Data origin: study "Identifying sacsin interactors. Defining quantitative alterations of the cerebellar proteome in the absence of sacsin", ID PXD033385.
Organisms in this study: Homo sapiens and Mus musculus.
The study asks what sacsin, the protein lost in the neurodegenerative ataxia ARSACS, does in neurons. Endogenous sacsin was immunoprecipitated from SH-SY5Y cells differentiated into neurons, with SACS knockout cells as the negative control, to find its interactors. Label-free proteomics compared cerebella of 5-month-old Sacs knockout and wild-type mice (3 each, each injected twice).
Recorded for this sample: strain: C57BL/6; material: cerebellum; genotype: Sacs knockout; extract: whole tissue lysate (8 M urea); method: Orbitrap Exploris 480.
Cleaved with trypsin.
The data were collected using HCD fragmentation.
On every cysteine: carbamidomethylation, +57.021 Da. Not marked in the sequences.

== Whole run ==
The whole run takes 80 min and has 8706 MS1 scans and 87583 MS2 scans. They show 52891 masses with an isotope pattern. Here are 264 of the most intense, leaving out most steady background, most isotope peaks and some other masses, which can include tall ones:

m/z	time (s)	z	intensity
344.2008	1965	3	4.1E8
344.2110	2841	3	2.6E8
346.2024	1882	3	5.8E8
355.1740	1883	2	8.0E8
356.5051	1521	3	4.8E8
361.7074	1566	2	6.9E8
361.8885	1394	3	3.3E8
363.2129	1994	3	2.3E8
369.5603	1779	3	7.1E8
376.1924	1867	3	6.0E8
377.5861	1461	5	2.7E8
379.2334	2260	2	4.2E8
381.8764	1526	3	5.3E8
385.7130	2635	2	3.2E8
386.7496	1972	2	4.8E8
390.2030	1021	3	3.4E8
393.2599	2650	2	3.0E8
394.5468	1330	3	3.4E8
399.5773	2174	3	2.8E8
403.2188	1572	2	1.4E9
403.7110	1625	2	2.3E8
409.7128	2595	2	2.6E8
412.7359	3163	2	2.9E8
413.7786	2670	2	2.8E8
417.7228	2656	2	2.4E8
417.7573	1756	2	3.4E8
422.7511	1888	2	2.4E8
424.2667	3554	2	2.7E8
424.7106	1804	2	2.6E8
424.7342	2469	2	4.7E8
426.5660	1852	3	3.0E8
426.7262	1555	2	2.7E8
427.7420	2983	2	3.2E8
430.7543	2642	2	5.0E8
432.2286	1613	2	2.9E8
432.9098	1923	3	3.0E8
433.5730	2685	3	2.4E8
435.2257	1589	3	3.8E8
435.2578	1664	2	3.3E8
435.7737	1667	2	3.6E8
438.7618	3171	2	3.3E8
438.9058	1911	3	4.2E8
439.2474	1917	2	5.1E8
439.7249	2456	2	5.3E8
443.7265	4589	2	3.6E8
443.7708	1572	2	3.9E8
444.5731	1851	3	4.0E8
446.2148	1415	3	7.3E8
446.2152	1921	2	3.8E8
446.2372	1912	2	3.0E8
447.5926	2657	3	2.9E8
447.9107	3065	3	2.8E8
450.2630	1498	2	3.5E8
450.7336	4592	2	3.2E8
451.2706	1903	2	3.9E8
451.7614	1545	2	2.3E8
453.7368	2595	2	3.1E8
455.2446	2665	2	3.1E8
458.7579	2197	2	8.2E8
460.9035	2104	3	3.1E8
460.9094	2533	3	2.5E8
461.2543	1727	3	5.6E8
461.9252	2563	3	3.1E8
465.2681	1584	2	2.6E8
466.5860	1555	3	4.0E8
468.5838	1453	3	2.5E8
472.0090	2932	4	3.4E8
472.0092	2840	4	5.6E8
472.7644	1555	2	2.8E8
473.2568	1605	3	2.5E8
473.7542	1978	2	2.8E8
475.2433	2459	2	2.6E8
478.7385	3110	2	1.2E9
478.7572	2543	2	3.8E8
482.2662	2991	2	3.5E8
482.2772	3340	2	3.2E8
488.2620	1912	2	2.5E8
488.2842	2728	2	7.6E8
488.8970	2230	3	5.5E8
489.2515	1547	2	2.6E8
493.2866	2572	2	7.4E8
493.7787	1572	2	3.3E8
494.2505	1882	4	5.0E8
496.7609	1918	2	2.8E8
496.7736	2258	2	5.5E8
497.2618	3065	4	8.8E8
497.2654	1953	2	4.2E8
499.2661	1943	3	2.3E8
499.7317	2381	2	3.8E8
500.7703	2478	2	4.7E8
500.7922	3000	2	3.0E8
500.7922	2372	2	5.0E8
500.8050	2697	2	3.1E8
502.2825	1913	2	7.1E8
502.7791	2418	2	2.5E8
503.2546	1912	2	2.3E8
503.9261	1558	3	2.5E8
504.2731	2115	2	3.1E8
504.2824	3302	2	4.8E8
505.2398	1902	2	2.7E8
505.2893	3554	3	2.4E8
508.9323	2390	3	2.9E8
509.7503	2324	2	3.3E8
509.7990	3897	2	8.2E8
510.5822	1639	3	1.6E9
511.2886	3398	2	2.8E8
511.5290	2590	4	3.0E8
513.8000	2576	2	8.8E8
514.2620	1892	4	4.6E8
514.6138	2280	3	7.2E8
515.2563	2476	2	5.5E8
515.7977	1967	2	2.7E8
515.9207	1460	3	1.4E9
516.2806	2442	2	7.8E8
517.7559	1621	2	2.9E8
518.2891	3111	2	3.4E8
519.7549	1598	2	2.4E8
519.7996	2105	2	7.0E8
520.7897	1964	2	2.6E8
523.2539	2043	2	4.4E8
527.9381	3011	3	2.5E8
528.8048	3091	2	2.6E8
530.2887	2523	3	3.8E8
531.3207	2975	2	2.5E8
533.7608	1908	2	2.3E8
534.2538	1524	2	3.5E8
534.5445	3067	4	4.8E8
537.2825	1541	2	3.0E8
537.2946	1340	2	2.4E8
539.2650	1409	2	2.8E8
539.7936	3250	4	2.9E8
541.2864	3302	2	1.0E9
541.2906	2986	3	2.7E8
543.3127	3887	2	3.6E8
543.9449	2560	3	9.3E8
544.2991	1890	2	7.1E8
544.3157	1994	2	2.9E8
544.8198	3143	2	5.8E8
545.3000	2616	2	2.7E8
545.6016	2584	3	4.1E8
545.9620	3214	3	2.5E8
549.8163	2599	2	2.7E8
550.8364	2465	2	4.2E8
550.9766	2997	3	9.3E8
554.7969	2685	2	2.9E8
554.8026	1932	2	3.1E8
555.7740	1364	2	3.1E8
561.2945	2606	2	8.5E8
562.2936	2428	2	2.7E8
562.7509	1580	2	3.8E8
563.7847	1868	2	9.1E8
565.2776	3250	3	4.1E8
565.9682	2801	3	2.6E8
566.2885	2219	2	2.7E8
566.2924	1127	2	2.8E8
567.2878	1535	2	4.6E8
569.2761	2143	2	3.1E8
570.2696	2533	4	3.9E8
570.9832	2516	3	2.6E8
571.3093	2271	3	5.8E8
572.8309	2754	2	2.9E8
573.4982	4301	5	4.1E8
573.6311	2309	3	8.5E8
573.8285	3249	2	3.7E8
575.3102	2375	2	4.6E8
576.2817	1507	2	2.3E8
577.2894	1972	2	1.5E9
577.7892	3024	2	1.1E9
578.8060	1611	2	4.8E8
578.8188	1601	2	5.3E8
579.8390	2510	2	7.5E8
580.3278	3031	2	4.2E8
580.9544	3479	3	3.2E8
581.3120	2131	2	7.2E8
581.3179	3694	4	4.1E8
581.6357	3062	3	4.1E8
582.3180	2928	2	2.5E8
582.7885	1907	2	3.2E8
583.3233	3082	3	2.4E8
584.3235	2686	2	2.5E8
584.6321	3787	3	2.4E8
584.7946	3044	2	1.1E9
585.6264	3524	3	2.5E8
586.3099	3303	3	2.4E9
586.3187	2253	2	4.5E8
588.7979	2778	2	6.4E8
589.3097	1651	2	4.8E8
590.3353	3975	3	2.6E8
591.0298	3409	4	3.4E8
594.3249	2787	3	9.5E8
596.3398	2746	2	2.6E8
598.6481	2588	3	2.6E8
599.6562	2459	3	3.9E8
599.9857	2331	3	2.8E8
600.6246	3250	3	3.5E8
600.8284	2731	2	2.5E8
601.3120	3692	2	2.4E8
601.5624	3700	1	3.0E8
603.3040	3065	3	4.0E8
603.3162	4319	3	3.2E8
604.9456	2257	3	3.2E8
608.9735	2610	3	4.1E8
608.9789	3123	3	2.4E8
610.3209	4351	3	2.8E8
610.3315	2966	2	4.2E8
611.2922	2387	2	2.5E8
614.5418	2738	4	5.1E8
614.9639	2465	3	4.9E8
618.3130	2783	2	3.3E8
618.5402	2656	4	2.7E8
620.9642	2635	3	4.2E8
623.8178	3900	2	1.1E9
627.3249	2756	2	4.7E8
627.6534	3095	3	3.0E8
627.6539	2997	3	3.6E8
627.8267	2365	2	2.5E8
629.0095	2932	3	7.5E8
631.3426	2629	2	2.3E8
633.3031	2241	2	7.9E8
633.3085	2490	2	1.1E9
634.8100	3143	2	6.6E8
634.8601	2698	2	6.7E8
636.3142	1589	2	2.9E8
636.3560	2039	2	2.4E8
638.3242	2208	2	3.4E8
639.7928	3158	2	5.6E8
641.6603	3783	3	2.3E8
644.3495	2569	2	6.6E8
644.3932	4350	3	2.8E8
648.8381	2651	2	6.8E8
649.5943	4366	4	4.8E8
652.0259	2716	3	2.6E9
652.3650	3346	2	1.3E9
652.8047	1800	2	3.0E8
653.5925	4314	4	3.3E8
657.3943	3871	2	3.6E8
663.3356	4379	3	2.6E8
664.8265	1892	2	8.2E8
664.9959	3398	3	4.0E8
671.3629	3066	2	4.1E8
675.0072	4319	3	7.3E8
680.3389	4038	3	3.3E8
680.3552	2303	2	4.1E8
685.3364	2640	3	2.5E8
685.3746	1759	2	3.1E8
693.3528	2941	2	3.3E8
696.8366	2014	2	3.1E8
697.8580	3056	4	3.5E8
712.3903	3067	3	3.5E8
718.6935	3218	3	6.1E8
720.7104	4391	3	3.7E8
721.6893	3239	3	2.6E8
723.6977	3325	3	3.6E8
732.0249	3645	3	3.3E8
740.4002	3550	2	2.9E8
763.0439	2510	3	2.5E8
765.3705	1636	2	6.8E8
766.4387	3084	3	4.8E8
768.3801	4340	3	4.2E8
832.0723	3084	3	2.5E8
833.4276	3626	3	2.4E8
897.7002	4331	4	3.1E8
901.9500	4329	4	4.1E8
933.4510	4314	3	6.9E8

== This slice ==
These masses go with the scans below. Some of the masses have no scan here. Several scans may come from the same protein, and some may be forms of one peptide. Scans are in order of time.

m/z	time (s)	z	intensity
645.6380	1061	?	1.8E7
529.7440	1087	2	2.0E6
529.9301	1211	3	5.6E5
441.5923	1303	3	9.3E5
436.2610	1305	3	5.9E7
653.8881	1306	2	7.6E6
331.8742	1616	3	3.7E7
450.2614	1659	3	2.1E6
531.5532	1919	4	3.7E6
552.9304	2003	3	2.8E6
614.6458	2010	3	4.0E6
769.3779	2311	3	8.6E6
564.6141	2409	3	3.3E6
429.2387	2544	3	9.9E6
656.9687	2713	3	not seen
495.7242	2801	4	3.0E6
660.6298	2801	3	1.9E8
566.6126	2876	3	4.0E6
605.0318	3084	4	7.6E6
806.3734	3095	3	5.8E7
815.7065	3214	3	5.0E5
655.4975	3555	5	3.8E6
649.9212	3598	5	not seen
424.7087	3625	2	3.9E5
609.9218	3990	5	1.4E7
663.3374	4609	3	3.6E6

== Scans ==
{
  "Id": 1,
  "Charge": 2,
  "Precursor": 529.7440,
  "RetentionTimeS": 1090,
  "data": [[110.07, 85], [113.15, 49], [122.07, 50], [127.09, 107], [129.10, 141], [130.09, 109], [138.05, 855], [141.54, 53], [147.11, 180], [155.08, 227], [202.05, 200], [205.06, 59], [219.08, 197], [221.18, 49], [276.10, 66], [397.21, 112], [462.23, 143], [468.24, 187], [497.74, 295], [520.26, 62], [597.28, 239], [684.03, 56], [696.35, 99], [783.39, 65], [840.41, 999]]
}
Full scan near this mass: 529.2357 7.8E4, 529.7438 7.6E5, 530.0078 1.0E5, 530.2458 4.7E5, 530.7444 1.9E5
Fragment assignments:
mz,ion
840.41,y8+
497.74,precursor-CH4SO++
597.28,y5+
155.08,b2-CH4SO+
219.08,b2+
468.24,y4+
147.11,y1+
129.10,y1-H2O+
397.21,y3+
130.09,y1-NH3+
696.35,y6+
276.10,b3+
783.39,y7+
Sequence: AM(ox)GSVEASYK
Confidence: 0.99
Other candidates: none
Source protein: a variant or close relative of Pyruvate kinase PKM (Pkm, P52480)

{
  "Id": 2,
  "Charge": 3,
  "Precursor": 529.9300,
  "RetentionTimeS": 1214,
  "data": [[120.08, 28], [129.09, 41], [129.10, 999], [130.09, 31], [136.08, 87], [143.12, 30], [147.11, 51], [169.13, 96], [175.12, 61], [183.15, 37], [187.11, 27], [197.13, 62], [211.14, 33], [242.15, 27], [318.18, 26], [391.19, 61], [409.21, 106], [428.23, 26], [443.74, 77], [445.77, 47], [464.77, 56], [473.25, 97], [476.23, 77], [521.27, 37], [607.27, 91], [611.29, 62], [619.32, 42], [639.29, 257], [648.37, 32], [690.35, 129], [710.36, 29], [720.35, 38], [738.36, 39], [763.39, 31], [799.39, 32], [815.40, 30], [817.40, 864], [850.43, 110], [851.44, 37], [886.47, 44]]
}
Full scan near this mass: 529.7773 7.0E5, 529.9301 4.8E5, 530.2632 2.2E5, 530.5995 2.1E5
Fragment assignments:
mz,ion
129.10,y1-H2O+
639.29,b5+
850.43,y8+
136.08,immonium Y
476.23,b4+
147.11,y1+
738.36,b6+
720.35,b6-H2O+
648.37,y6+
130.09,y1-NH3+
710.36,a6+
120.08,immonium F
Sequence: RFDGYVSDSATNKK
Confidence: 0.90
Other candidates: none
Source protein: Long-chain fatty acid transport protein 1 (Slc27a1, Q60714)

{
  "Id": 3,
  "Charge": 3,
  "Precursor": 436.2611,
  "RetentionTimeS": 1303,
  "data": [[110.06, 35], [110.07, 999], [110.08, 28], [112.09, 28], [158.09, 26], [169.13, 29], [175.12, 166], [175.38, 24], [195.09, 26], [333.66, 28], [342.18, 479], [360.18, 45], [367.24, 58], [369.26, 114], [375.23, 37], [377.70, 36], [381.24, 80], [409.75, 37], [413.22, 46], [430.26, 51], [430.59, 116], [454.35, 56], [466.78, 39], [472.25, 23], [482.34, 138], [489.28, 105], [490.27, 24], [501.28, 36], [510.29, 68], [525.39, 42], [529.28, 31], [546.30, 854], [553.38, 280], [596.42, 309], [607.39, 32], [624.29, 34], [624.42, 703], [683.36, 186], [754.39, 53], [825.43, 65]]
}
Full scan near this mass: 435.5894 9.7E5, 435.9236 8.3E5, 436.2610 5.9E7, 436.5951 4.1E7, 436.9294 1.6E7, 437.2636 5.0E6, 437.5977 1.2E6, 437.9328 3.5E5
Fragment assignments:
mz,ion
110.07,immonium H
546.30,y5+
624.42,b6+
342.18,y6++
596.42,a6+
553.38,b5+
683.36,y6+
175.12,y1+
482.34,b4+
430.59,precursor-NH3+++
369.26,b3+
489.28,y4+
381.24,b7++
510.29,b10++
825.43,y8+
454.35,a4+
754.39,y7+
430.26,precursor-H2O+++
413.22,y8++
525.39,a5+
466.78,b9++
409.75,b8++
375.23,y3+
501.28,b10-H2O++
377.70,y7++
607.39,b6-NH3+
529.28,y5-NH3+
112.09,immonium R-NH3
333.66,y6-NH3++
158.09,y1-NH3+
195.09,int. HG
472.25,y4-NH3+
Sequence: RVLIAAHGNSLR
Confidence: 0.99
Other candidates: none
Source protein: Phosphoglycerate mutase 1 (Pgam1, Q9DBJ1) (or a close relative)

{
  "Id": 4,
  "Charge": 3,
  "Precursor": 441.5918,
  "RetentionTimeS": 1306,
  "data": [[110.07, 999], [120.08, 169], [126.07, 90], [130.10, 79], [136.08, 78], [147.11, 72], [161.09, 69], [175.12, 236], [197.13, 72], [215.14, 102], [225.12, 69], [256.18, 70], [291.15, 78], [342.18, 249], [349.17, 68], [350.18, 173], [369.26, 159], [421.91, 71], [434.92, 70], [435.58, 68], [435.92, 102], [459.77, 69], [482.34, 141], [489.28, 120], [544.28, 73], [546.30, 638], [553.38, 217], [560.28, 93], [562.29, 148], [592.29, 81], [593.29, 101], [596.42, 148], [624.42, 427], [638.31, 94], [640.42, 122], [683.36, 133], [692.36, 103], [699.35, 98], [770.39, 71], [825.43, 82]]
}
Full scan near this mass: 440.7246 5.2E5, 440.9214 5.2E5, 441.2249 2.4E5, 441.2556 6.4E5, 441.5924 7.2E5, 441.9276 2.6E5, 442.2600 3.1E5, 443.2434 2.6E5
Relative to scan 3, this peptide measures about 15.99 Da heavier. The peaks in common include that scan's b3+, b4+, b5+, b6+, y1+, y4+ and y5+. Moved by the same mass, divided by the ion's charge: that scan's y6+ to 699.35, y6++ to 350.18, y7+ to 770.39.
Fragment assignments:
mz,ion
110.07,immonium H
546.30,y5+
624.42,b6+
175.12,y1+
553.38,b5+
350.18,y6++
120.08,b2-NH3++
369.26,b3+
596.42,a6+
482.34,b4+
489.28,y4+
435.92,precursor-NH3+++
699.35,y6+
770.39,y7+
256.18,b2+
435.58,precursor-H2O+++
Sequence: RVLIAAH(ox)GNSLR
Confidence: 0.70
Other candidates: none
Source protein: Phosphoglycerate mutase 1 (Pgam1, Q9DBJ1) (or a close relative), if the peptide is right

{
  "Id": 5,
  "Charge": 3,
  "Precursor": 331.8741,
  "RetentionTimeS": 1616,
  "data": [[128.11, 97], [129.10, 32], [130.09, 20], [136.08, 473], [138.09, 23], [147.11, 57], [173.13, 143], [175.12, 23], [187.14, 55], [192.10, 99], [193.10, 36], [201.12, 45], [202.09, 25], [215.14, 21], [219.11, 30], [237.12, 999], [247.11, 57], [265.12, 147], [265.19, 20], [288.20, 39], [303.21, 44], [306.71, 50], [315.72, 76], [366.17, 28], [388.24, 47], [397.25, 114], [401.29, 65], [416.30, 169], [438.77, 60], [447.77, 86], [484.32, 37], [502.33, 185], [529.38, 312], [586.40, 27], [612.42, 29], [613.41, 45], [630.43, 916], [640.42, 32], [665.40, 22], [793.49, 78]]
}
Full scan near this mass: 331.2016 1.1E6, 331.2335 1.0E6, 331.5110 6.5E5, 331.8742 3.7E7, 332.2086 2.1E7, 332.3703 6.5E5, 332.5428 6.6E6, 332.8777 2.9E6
Fragment assignments:
mz,ion
237.12,int. TY-CO
630.43,y5+
136.08,immonium Y
529.38,y4+
416.30,y3+
265.12,int. TY
173.13,a2+
397.25,y6++
447.77,y7++
793.49,y6+
315.72,y5++
438.77,y7-H2O++
147.11,y1+
247.11,int. TY-H2O
187.14,int. TL-CO
306.71,y5-H2O++
388.24,y6-H2O++
201.12,b2+
613.41,y5-NH3+
303.21,y2+
484.32,int. TLLR
129.10,y1-H2O+
612.42,y5-H2O+
366.17,int. TYT
215.14,int. TL
130.09,y1-NH3+
265.19,y4++
Sequence: VTYTLLRK
Confidence: 0.99
Other candidates: none
Source protein: Electrogenic sodium bicarbonate cotransporter 1 (Slc4a4, O88343)

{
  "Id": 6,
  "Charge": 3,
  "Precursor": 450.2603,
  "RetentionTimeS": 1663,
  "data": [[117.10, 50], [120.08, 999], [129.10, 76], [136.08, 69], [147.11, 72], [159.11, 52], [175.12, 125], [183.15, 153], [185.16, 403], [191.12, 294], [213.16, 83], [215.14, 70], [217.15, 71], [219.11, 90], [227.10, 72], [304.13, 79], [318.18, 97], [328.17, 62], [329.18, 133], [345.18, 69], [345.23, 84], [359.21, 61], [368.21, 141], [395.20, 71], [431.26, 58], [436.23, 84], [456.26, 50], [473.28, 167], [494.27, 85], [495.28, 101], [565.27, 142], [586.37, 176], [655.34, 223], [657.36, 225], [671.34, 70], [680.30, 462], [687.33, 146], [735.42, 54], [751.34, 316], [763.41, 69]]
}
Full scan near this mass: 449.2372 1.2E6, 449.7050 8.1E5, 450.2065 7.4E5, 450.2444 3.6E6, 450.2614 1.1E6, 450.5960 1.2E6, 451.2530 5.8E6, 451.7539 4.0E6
Fragment assignments:
mz,ion
586.37,y5+
473.28,y4+
175.12,y1+
345.23,y3+
136.08,immonium Y
763.41,b6+
456.26,y4-NH3+
Sequence: RKYESVLQLGR
Confidence: 0.90
Other candidates: none
Source protein: Arfaptin-2 (Arfip2, Q8K221)
Probable co-eluting peptide: FADEFNR (2+), giving b2+ 219.11, y3+ 436.23, y4+ 565.27, y5+ 680.30, y6+ 751.34

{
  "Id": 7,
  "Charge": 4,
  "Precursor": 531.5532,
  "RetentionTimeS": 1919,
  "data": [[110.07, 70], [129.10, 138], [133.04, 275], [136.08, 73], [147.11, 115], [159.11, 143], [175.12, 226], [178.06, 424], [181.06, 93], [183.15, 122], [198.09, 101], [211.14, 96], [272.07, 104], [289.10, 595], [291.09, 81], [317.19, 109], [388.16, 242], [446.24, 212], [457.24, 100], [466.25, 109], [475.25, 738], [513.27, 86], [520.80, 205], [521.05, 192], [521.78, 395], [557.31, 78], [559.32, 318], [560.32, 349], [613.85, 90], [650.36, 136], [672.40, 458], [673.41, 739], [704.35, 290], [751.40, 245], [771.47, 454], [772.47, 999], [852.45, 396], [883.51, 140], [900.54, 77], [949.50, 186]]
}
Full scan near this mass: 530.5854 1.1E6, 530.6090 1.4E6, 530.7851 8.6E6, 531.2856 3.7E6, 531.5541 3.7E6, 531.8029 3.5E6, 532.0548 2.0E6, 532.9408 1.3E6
Fragment assignments:
mz,ion
175.12,y1+
613.85,y11++
557.31,y10++
136.08,immonium Y
Sequence: (carb)-YRPRAPIIAVTRNPQTAR
Confidence: 0.30
Other candidates: none
Source protein: Pyruvate kinase PKM (Pkm, P52480), if the peptide is right

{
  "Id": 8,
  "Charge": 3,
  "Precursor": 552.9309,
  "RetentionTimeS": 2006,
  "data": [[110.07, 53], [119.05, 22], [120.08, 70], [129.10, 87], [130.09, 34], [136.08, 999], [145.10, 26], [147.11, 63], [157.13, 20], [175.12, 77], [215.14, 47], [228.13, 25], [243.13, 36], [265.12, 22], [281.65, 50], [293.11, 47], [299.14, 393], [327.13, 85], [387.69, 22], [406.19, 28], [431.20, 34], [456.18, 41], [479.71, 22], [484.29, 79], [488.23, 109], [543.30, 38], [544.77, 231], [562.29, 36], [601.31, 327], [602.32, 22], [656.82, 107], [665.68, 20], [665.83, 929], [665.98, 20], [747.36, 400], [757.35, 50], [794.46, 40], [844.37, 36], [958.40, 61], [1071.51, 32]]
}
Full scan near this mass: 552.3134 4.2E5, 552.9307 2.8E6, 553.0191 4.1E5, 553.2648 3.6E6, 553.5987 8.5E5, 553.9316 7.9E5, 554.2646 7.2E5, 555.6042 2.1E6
Fragment assignments:
mz,ion
136.08,immonium Y
665.83,y11++
747.36,y12++
299.14,a2+
601.31,y10++
544.77,y9++
488.23,y8++
656.82,y11-H2O++
327.13,b2+
175.12,y1+
281.65,y4++
757.35,y6-NH3+
293.11,int. YE
215.14,int. EI-CO
456.18,b3+
562.29,y4+
844.37,y7-NH3+
243.13,int. EI
431.20,y7++
1071.51,y9-NH3+
228.13,int. LN
265.12,int. YE-CO
479.71,y8-NH3++
387.69,y6++
Sequence: YYEILNSPDRACR
Confidence: 0.99
Other candidates: none
Source protein: 14-3-3 protein epsilon (Ywhae, P62259)

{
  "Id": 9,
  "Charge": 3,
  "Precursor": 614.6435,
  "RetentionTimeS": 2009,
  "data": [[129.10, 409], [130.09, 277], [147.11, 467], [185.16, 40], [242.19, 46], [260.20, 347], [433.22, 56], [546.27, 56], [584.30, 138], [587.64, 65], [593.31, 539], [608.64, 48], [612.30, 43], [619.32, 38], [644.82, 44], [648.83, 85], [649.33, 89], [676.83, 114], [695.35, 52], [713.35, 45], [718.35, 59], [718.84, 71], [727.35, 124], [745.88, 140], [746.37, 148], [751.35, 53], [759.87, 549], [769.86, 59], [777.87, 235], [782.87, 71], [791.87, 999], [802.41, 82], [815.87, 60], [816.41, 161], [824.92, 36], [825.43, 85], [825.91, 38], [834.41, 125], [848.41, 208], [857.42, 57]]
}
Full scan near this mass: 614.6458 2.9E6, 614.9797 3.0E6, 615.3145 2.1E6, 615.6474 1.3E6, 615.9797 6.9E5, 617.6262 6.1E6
Fragment assignments:
mz,ion
791.87,b12++
593.31,precursor-CH4SO+++
147.11,y1+
129.10,y1-H2O+
260.20,y2+
130.09,y1-NH3+
848.41,b13++
727.35,b11++
676.83,b10++
649.33,y10++ M+1
648.83,y10++
718.84,b11-NH3++
546.27,b4+
433.22,b6++
608.64,precursor-H2O+++
242.19,y2-H2O+
713.35,y11++
612.30,b9++
619.32,y5+
Sequence: M(ox)IREYRQMVETELK
Confidence: 0.98
Other candidates: none
Source protein: 14-3-3 protein epsilon (Ywhae, P62259)

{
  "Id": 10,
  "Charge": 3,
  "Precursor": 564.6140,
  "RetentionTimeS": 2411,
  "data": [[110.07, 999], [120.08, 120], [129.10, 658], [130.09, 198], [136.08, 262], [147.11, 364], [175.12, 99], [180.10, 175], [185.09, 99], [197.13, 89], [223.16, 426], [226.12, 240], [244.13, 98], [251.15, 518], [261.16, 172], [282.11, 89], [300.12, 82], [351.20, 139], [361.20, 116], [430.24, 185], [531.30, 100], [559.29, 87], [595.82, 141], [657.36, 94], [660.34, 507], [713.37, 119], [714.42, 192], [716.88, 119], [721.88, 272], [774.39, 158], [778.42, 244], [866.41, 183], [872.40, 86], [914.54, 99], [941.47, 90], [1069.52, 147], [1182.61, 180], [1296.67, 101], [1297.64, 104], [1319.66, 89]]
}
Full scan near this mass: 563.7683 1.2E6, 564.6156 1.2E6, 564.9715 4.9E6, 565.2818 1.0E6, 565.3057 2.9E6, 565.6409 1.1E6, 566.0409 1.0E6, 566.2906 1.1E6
Fragment assignments:
mz,ion
110.07,immonium H
721.88,y13-H2O++
136.08,immonium Y
430.24,y4+
120.08,immonium F
1296.67,y12-NH3+
175.12,y1+
657.36,y6+
872.40,b8+
Sequence: ACFVHTGVYNLGTPR
Confidence: 0.90
Other candidates: none
Source protein: Trafficking protein particle complex 8 (Trappc8, A0A286YCX6)

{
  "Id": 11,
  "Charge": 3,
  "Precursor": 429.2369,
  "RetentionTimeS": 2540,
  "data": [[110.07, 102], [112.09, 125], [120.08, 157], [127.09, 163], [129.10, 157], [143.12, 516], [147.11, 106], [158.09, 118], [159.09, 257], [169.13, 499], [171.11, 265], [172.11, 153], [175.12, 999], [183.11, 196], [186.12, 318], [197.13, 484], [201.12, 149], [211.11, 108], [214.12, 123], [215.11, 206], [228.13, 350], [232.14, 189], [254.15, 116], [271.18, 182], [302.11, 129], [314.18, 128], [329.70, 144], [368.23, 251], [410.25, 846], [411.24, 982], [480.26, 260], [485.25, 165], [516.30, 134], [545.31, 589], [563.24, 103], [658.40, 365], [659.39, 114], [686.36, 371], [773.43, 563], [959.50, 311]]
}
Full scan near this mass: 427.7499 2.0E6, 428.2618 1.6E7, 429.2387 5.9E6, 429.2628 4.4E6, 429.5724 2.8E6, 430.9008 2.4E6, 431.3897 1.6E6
Fragment assignments:
mz,ion
545.31,y5+
773.43,y7+
658.40,y6+
228.13,b2+
959.50,y8+
480.26,y8++
159.09,immonium W
129.10,y1-H2O+
329.70,y6++
112.09,immonium R-NH3
211.11,b2-NH3+
147.11,y1+
Sequence: LNVWDIGGQRK
Confidence: 0.99
Other candidates: none
Source protein: ADP-ribosylation factor-like protein 3 (Arl3, Q9WUL7)

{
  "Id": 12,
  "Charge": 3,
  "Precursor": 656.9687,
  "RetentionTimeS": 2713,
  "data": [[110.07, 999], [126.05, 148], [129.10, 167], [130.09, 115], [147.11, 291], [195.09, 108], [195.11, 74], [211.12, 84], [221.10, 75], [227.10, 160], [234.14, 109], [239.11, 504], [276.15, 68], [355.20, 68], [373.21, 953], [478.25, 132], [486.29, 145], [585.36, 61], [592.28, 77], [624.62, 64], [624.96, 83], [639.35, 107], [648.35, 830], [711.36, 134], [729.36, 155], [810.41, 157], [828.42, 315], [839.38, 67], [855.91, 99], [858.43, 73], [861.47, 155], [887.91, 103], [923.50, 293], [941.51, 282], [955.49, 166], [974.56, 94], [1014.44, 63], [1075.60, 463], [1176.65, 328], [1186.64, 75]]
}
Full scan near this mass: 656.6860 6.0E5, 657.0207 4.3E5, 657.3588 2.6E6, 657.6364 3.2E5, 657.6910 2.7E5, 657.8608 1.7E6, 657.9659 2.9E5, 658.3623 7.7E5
Fragment assignments:
mz,ion
110.07,immonium H
147.11,y1+
129.10,y1-H2O+
955.49,y8+
478.25,y8++
130.09,y1-NH3+
234.14,y2+
887.91,y15++
855.91,y15-CH4SO++
624.96,y16+++ M+1
592.28,y15+++
195.11,b2+
858.43,y7+
839.38,y14++
624.62,y16+++
1014.44,b9+
Sequence: PPPPM(ox)EPDHPFYSNISK
Confidence: 0.65
Other candidates: PPPPMEPDH(ox)PFYSNISK, probability 0.05
Positional isomers that this scan does not fully resolve.
Source protein: Phosphoglycerate mutase 1 (Pgam1, Q9DBJ1) (or a close relative), if the peptide is right

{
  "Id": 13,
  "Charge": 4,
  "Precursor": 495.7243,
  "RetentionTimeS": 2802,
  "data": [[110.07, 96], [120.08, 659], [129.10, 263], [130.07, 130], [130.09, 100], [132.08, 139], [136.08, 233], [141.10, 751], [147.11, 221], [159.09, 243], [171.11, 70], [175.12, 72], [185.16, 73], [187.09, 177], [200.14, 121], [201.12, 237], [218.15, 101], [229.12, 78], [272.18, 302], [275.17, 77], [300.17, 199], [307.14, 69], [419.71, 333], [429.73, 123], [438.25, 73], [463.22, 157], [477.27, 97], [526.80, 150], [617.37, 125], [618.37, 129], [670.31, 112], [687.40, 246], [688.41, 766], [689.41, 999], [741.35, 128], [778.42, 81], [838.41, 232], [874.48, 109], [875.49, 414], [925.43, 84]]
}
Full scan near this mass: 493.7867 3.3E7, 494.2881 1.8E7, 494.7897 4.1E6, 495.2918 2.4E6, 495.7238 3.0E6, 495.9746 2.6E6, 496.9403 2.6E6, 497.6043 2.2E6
Fragment assignments:
mz,ion
120.08,immonium F
419.71,y8++
129.10,y1-H2O+
159.09,immonium W
201.12,y2-NH3+
136.08,immonium Y
838.41,y8+
147.11,y1+
463.22,y9++
741.35,y7+
200.14,y2-H2O+
670.31,y6+
218.15,y2+
130.09,y1-NH3+
110.07,immonium H
925.43,y9+
Sequence: FSGWYDADLSPAGHEEAK
Confidence: 0.90
Other candidates: none
Source protein: Phosphoglycerate mutase 1 (Pgam1, Q9DBJ1)

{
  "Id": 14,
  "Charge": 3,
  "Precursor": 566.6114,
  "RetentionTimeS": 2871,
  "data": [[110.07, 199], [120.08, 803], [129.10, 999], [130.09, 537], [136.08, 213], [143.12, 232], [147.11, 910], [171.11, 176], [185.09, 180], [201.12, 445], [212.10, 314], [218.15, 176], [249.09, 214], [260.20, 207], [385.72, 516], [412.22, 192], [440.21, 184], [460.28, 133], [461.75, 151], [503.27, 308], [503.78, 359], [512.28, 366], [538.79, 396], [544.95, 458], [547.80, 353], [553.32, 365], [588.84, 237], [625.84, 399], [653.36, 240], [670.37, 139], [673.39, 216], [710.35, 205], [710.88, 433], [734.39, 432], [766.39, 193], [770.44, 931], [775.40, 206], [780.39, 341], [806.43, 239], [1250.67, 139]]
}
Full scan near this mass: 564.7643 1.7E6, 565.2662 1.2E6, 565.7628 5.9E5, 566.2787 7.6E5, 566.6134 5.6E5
Fragment assignments:
mz,ion
129.10,y1-H2O+
147.11,y1+
120.08,immonium F
130.09,y1-NH3+
544.95,precursor-CH4SO+++
710.88,y13++
553.32,y10++
503.78,y9++
653.36,y12++
588.84,y11++
249.09,a2+
260.20,y2+
775.40,y14++
766.39,y14-H2O++
Sequence: M(ox)EDEAVLDRGASFLK via the M+1 peak
Confidence: 0.99
Other candidates: none
Source protein: Electrogenic sodium bicarbonate cotransporter 1 (Slc4a4, O88343)

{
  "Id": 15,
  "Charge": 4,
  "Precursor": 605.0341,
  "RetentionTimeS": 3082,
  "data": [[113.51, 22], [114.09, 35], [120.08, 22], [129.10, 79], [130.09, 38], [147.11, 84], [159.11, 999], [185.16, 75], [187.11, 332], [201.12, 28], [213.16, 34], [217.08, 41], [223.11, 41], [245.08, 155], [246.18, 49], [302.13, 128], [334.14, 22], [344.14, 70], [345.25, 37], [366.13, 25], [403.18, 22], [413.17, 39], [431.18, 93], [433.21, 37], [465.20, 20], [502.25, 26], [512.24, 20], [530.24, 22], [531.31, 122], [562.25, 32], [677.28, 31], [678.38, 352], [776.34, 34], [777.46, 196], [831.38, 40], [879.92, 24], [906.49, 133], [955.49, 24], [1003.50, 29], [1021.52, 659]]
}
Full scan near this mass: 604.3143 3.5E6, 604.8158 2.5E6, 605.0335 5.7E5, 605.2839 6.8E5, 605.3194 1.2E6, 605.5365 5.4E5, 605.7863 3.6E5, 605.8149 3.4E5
Fragment assignments:
mz,ion
147.11,y1+
129.10,y1-H2O+
223.11,a2+
831.38,y14++
130.09,y1-NH3+
562.25,b5+
366.13,b3+
955.49,y8+
879.92,y15++
120.08,immonium F
465.20,b4+
Sequence: SYDVPPPPMEPDHPFYSNISK
Confidence: 0.90
Other candidates: none
Source protein: Phosphoglycerate mutase 1 (Pgam1, Q9DBJ1) (or a close relative)
Probable co-eluting peptide: SVDEVFGEVVK (2+), giving b2+ 187.11, y2+ 246.18, b3+ 302.13, y3+ 345.25, b4+ 431.18, b5+ 530.24, y5+ 531.31, y6+ 678.38, y8+ 906.49, y9+ 1021.52

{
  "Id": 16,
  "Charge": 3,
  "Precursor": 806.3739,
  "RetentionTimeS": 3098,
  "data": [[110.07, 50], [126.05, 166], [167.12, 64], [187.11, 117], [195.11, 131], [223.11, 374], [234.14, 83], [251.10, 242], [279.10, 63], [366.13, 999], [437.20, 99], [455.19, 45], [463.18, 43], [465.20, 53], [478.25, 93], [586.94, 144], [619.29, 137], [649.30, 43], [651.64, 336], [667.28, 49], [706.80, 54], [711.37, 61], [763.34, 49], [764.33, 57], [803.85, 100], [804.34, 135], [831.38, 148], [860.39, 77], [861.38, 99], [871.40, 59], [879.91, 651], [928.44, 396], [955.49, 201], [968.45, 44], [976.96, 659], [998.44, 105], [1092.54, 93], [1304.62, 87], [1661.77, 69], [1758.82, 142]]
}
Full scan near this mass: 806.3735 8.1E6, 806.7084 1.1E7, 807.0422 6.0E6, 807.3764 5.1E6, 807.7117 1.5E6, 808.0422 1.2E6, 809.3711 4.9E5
Same neutral mass as scan 15, at another charge and at about the same time. The peaks in common include that scan's b3+, b4+, y8+, y14++ and y15++.
Fragment assignments:
mz,ion
366.13,b3+
976.96,y17++
879.91,y15++
928.44,y16++
223.11,a2+
251.10,b2+
955.49,y8+
831.38,y14++
1758.82,y15+
195.11,int. PP
437.20,a4+
1092.54,y9+
478.25,y8++
1304.62,y11+
234.14,y2+
1661.77,y14+
167.12,int. PP-CO
279.10,int. YD
711.37,y6+
871.40,y15-NH3++
465.20,b4+
110.07,immonium H
667.28,int. PPMEPD
455.19,int. PPME
968.45,y17-NH3++
649.30,int. PPPPME
Sequence: SYDVPPPPMEPDHPFYSNISK
Confidence: 0.99
Other candidates: none
Source protein: Phosphoglycerate mutase 1 (Pgam1, Q9DBJ1) (or a close relative)

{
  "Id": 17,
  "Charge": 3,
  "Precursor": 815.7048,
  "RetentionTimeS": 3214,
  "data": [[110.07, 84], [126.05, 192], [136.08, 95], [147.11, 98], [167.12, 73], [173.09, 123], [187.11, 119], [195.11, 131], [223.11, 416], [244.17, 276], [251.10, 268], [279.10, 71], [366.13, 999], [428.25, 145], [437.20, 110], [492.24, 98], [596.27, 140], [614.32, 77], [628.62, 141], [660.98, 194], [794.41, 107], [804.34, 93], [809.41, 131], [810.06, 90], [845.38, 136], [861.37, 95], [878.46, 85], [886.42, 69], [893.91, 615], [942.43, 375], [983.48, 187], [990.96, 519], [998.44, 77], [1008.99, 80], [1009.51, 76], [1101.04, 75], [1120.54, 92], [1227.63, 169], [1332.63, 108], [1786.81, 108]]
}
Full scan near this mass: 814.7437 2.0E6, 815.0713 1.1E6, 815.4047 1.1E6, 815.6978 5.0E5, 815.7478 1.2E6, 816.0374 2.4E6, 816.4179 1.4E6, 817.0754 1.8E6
Fragment assignments:
mz,ion
366.13,b3+
893.91,y15++
990.96,y17++
223.11,a2+
942.43,y16++
251.10,b2+
983.48,y8+
845.38,y14++
195.11,int. PP
1786.81,y15+
1332.63,y11+
492.24,y8++
147.11,y1+
136.08,immonium Y
1120.54,y9+
110.07,immonium H
167.12,int. PP-CO
279.10,int. YD
886.42,y7+
Sequence: SYDVPPPPMEPDHPFYS(fo)NISK
Confidence: 0.45
Other candidates: SYDVPPPPMEPDHPFYSNIS(fo)K, probability 0.40
Positional isomers that this scan does not fully resolve.
Source protein: Phosphoglycerate mutase 1 (Pgam1, Q9DBJ1) (or a close relative)

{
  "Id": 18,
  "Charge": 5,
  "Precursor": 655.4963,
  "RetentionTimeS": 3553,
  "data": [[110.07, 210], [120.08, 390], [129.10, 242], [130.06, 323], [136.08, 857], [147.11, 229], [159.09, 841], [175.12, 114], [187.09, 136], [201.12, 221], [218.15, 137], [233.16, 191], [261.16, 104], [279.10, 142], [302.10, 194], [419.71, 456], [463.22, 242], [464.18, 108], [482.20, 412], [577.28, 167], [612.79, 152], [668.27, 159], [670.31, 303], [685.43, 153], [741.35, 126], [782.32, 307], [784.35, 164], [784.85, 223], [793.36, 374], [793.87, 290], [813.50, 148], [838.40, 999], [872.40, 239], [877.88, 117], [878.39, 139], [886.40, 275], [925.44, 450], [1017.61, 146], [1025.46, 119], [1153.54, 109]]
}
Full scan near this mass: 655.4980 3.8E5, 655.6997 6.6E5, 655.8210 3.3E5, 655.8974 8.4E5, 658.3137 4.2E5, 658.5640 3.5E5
Against scan 13, the neutral mass is about 1293.58 Da heavier. Shared peaks include that scan's y1+, y2+, y6+, y7+, y8+, y8++, y9+ and y9++.
Fragment assignments:
mz,ion
838.40,y8+
136.08,immonium Y
159.09,immonium W
419.71,y8++
925.44,y9+
482.20,b5+
120.08,immonium F
793.36,b14++
782.32,b7+
670.31,y6+
886.40,b15++
463.22,y9++
129.10,y1-H2O+
147.11,y1+
784.85,b14-NH3++
201.12,y2-NH3+
110.07,immonium H
302.10,int. DAD
577.28,y11++
784.35,b14-H2O++
668.27,b6+
612.79,y12++
279.10,int. YD
878.39,b15-NH3++ M+1
218.15,y2+
741.35,y7+
877.88,b15-NH3++
1153.54,y11+
464.18,b5-H2O+
Sequence: HGESAWNLENRFSGWYDADLSPAGHEEAK
Confidence: 0.90
Other candidates: none
Source protein: Phosphoglycerate mutase 1 (Pgam1, Q9DBJ1)

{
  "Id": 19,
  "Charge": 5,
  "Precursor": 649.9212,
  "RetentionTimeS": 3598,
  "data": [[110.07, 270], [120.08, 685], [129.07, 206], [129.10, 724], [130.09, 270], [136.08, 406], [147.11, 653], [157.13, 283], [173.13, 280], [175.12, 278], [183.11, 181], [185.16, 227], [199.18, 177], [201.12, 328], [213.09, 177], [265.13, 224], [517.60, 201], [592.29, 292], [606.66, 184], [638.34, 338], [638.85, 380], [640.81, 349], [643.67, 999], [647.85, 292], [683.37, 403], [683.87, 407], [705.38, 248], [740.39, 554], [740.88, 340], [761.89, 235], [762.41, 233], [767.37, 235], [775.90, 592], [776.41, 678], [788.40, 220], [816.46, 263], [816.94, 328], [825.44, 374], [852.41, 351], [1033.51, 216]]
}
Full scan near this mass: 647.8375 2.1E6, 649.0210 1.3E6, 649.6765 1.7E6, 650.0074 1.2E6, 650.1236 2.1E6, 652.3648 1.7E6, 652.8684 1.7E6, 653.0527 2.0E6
Fragment assignments:
mz,ion
129.10,y1-H2O+
776.41,b15++ M+1
147.11,y1+
775.90,b15++
740.39,b14++
683.87,b13++ M+1
683.37,b13++
638.85,b12-H2O++
825.44,b16++
852.41,y8+
201.12,y2-NH3+
592.29,y6+
647.85,b12++
130.09,y1-NH3+
705.38,y7+
517.60,b15+++
Sequence: KPRPTRAEGSDVANAVLDGADCIM(ox)LSGETAK
Confidence: 0.90
Other candidates: none
Source protein: Pyruvate kinase PKM (Pkm, P52480)

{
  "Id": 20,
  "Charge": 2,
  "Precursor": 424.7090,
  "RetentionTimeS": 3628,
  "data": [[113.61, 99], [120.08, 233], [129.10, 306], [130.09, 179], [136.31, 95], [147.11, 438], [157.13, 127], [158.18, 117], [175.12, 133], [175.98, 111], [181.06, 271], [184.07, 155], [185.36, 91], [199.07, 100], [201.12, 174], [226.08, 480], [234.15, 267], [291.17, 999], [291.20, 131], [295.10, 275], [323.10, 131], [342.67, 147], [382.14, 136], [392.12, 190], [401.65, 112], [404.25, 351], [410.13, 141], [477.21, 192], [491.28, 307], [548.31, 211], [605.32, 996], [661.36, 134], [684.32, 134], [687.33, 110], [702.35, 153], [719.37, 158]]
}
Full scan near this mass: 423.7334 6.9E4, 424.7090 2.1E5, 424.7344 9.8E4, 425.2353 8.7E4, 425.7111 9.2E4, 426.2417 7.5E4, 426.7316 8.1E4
Fragment assignments:
mz,ion
291.17,y3+
605.32,y7+
226.08,b2-H2O+
147.11,y1+
404.25,y4+
491.28,y5+
129.10,y1-H2O+
234.15,y2+
548.31,y6+
130.09,y1-NH3+
201.12,int. SL
719.37,y8+
702.35,y8-NH3+
Sequence: ENGGSLGSK
Confidence: 0.99
Other candidates: none
Source protein: Pyruvate kinase PKM (Pkm, P52480)

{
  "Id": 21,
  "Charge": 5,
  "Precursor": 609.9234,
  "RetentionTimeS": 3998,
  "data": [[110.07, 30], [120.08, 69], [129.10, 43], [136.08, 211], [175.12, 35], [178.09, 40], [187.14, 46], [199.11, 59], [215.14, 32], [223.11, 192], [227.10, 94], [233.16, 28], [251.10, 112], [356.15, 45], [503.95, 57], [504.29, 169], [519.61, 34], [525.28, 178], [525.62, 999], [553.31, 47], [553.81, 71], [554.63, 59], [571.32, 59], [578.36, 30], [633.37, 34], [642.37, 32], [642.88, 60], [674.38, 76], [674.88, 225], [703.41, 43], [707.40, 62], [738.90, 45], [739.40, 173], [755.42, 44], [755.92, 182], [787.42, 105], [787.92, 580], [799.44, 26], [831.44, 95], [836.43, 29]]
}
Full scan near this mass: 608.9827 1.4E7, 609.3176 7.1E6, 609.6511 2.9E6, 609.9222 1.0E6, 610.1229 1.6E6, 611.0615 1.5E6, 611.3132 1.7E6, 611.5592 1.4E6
Fragment assignments:
mz,ion
136.08,immonium Y
120.08,immonium F
571.32,y5+
553.31,y5-H2O+
703.41,y19+++
175.12,y1+
633.37,y17+++
Sequence: EATESFASDPILYRPVAVALDTKGPEIR
Confidence: 0.60
Other candidates: none
Source protein: Pyruvate kinase PKM (Pkm, P52480), if the peptide is right

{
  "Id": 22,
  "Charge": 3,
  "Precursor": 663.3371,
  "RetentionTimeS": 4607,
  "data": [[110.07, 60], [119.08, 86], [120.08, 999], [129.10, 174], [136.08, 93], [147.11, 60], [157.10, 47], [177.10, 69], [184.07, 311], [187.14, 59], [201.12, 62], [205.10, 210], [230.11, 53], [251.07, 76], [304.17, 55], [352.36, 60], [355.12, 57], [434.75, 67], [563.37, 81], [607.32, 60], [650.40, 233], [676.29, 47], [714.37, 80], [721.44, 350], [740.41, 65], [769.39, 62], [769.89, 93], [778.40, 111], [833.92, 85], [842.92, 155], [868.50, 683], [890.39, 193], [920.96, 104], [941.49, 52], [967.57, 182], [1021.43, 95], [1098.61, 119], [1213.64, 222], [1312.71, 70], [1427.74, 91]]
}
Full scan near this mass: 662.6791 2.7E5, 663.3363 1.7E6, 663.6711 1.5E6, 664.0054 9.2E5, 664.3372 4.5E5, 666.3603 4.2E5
Fragment assignments:
mz,ion
120.08,immonium F
868.50,y7+
721.44,y6+
650.40,y5+
1213.64,y10+
205.10,b2+
890.39,b8+
967.57,y8+
129.10,y1-H2O+
842.92,y14++
1098.61,y9+
778.40,y13++
920.96,y16++
1021.43,b9+
769.89,y13-NH3++
1427.74,y12+
833.92,y14-H2O++
563.37,y4+
714.37,y12++
1312.71,y11+
177.10,a2+
434.75,y7++
769.39,y13-H2O++
147.11,y1+
607.32,y10++
304.17,b3+
676.29,b6+
157.10,int. GV
Sequence: FGVEQDVDMVFASFIRK
Confidence: 0.99
Other candidates: none
Source protein: Pyruvate kinase PKM (Pkm, P52480)

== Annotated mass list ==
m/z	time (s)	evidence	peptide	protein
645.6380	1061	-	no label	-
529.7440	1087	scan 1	AM(ox)GSVEASYK	a variant or close relative of Pkm
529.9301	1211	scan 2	RFDGYVSDSATNKK	Slc27a1
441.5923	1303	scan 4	RVLIAAH(ox)GNSLR (uncertain)	Pgam1 (or a close relative), if the peptide is right
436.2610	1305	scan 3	RVLIAAHGNSLR	Pgam1 (or a close relative)
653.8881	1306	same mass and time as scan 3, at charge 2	RVLIAAHGNSLR	Pgam1 (or a close relative)
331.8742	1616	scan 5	VTYTLLRK	Slc4a4
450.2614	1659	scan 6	RKYESVLQLGR	Arfip2
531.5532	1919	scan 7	(carb)-YRPRAPIIAVTRNPQTAR (only a guess)	Pkm, if the peptide is right
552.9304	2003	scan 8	YYEILNSPDRACR	Ywhae
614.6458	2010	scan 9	M(ox)IREYRQMVETELK	Ywhae
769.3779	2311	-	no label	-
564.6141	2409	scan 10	ACFVHTGVYNLGTPR	Trappc8
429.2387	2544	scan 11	LNVWDIGGQRK	Arl3
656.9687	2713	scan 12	PPPPM(ox)EPDHPFYSNISK (uncertain)	Pgam1 (or a close relative), if the peptide is right
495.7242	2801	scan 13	FSGWYDADLSPAGHEEAK	Pgam1
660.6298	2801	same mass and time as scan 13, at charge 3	FSGWYDADLSPAGHEEAK	Pgam1
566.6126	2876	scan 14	M(ox)EDEAVLDRGASFLK via the M+1 peak	Slc4a4
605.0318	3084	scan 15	SYDVPPPPMEPDHPFYSNISK	Pgam1 (or a close relative)
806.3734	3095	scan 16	SYDVPPPPMEPDHPFYSNISK	Pgam1 (or a close relative)
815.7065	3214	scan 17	SYDVPPPPMEPDHPFYS(fo)NISK (site uncertain)	Pgam1 (or a close relative)
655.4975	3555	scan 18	HGESAWNLENRFSGWYDADLSPAGHEEAK	Pgam1
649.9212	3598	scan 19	KPRPTRAEGSDVANAVLDGADCIM(ox)LSGETAK	Pkm
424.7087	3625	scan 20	ENGGSLGSK	Pkm
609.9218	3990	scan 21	EATESFASDPILYRPVAVALDTKGPEIR (uncertain)	Pkm, if the peptide is right
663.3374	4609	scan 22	FGVEQDVDMVFASFIRK	Pkm

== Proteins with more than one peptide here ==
- Scans 1, 19, 20 and 22: 4 peptides of Pyruvate kinase PKM (Pkm, P52480) or of its close relatives. Scans 7 and 21 may belong here too.
- Scans 3, 13, 15, 16, 17 and 18: 4 peptides of Phosphoglycerate mutase 1 (Pgam1, Q9DBJ1). These scans cover residues 11-39, 118-138 and 180-191 of its 254 residues. 2 of the peptides could also come from a close relative. Scans 4 and 12 may belong here too.
- Scans 5 and 14: 2 peptides of Electrogenic sodium bicarbonate cotransporter 1 (Slc4a4, O88343). These scans cover residues 1-15 and 204-211 of its 1079 residues.
- Scans 8 and 9: 2 peptides of 14-3-3 protein epsilon (Ywhae, P62259). These scans cover residues 81-94 and 181-193 of its 255 residues.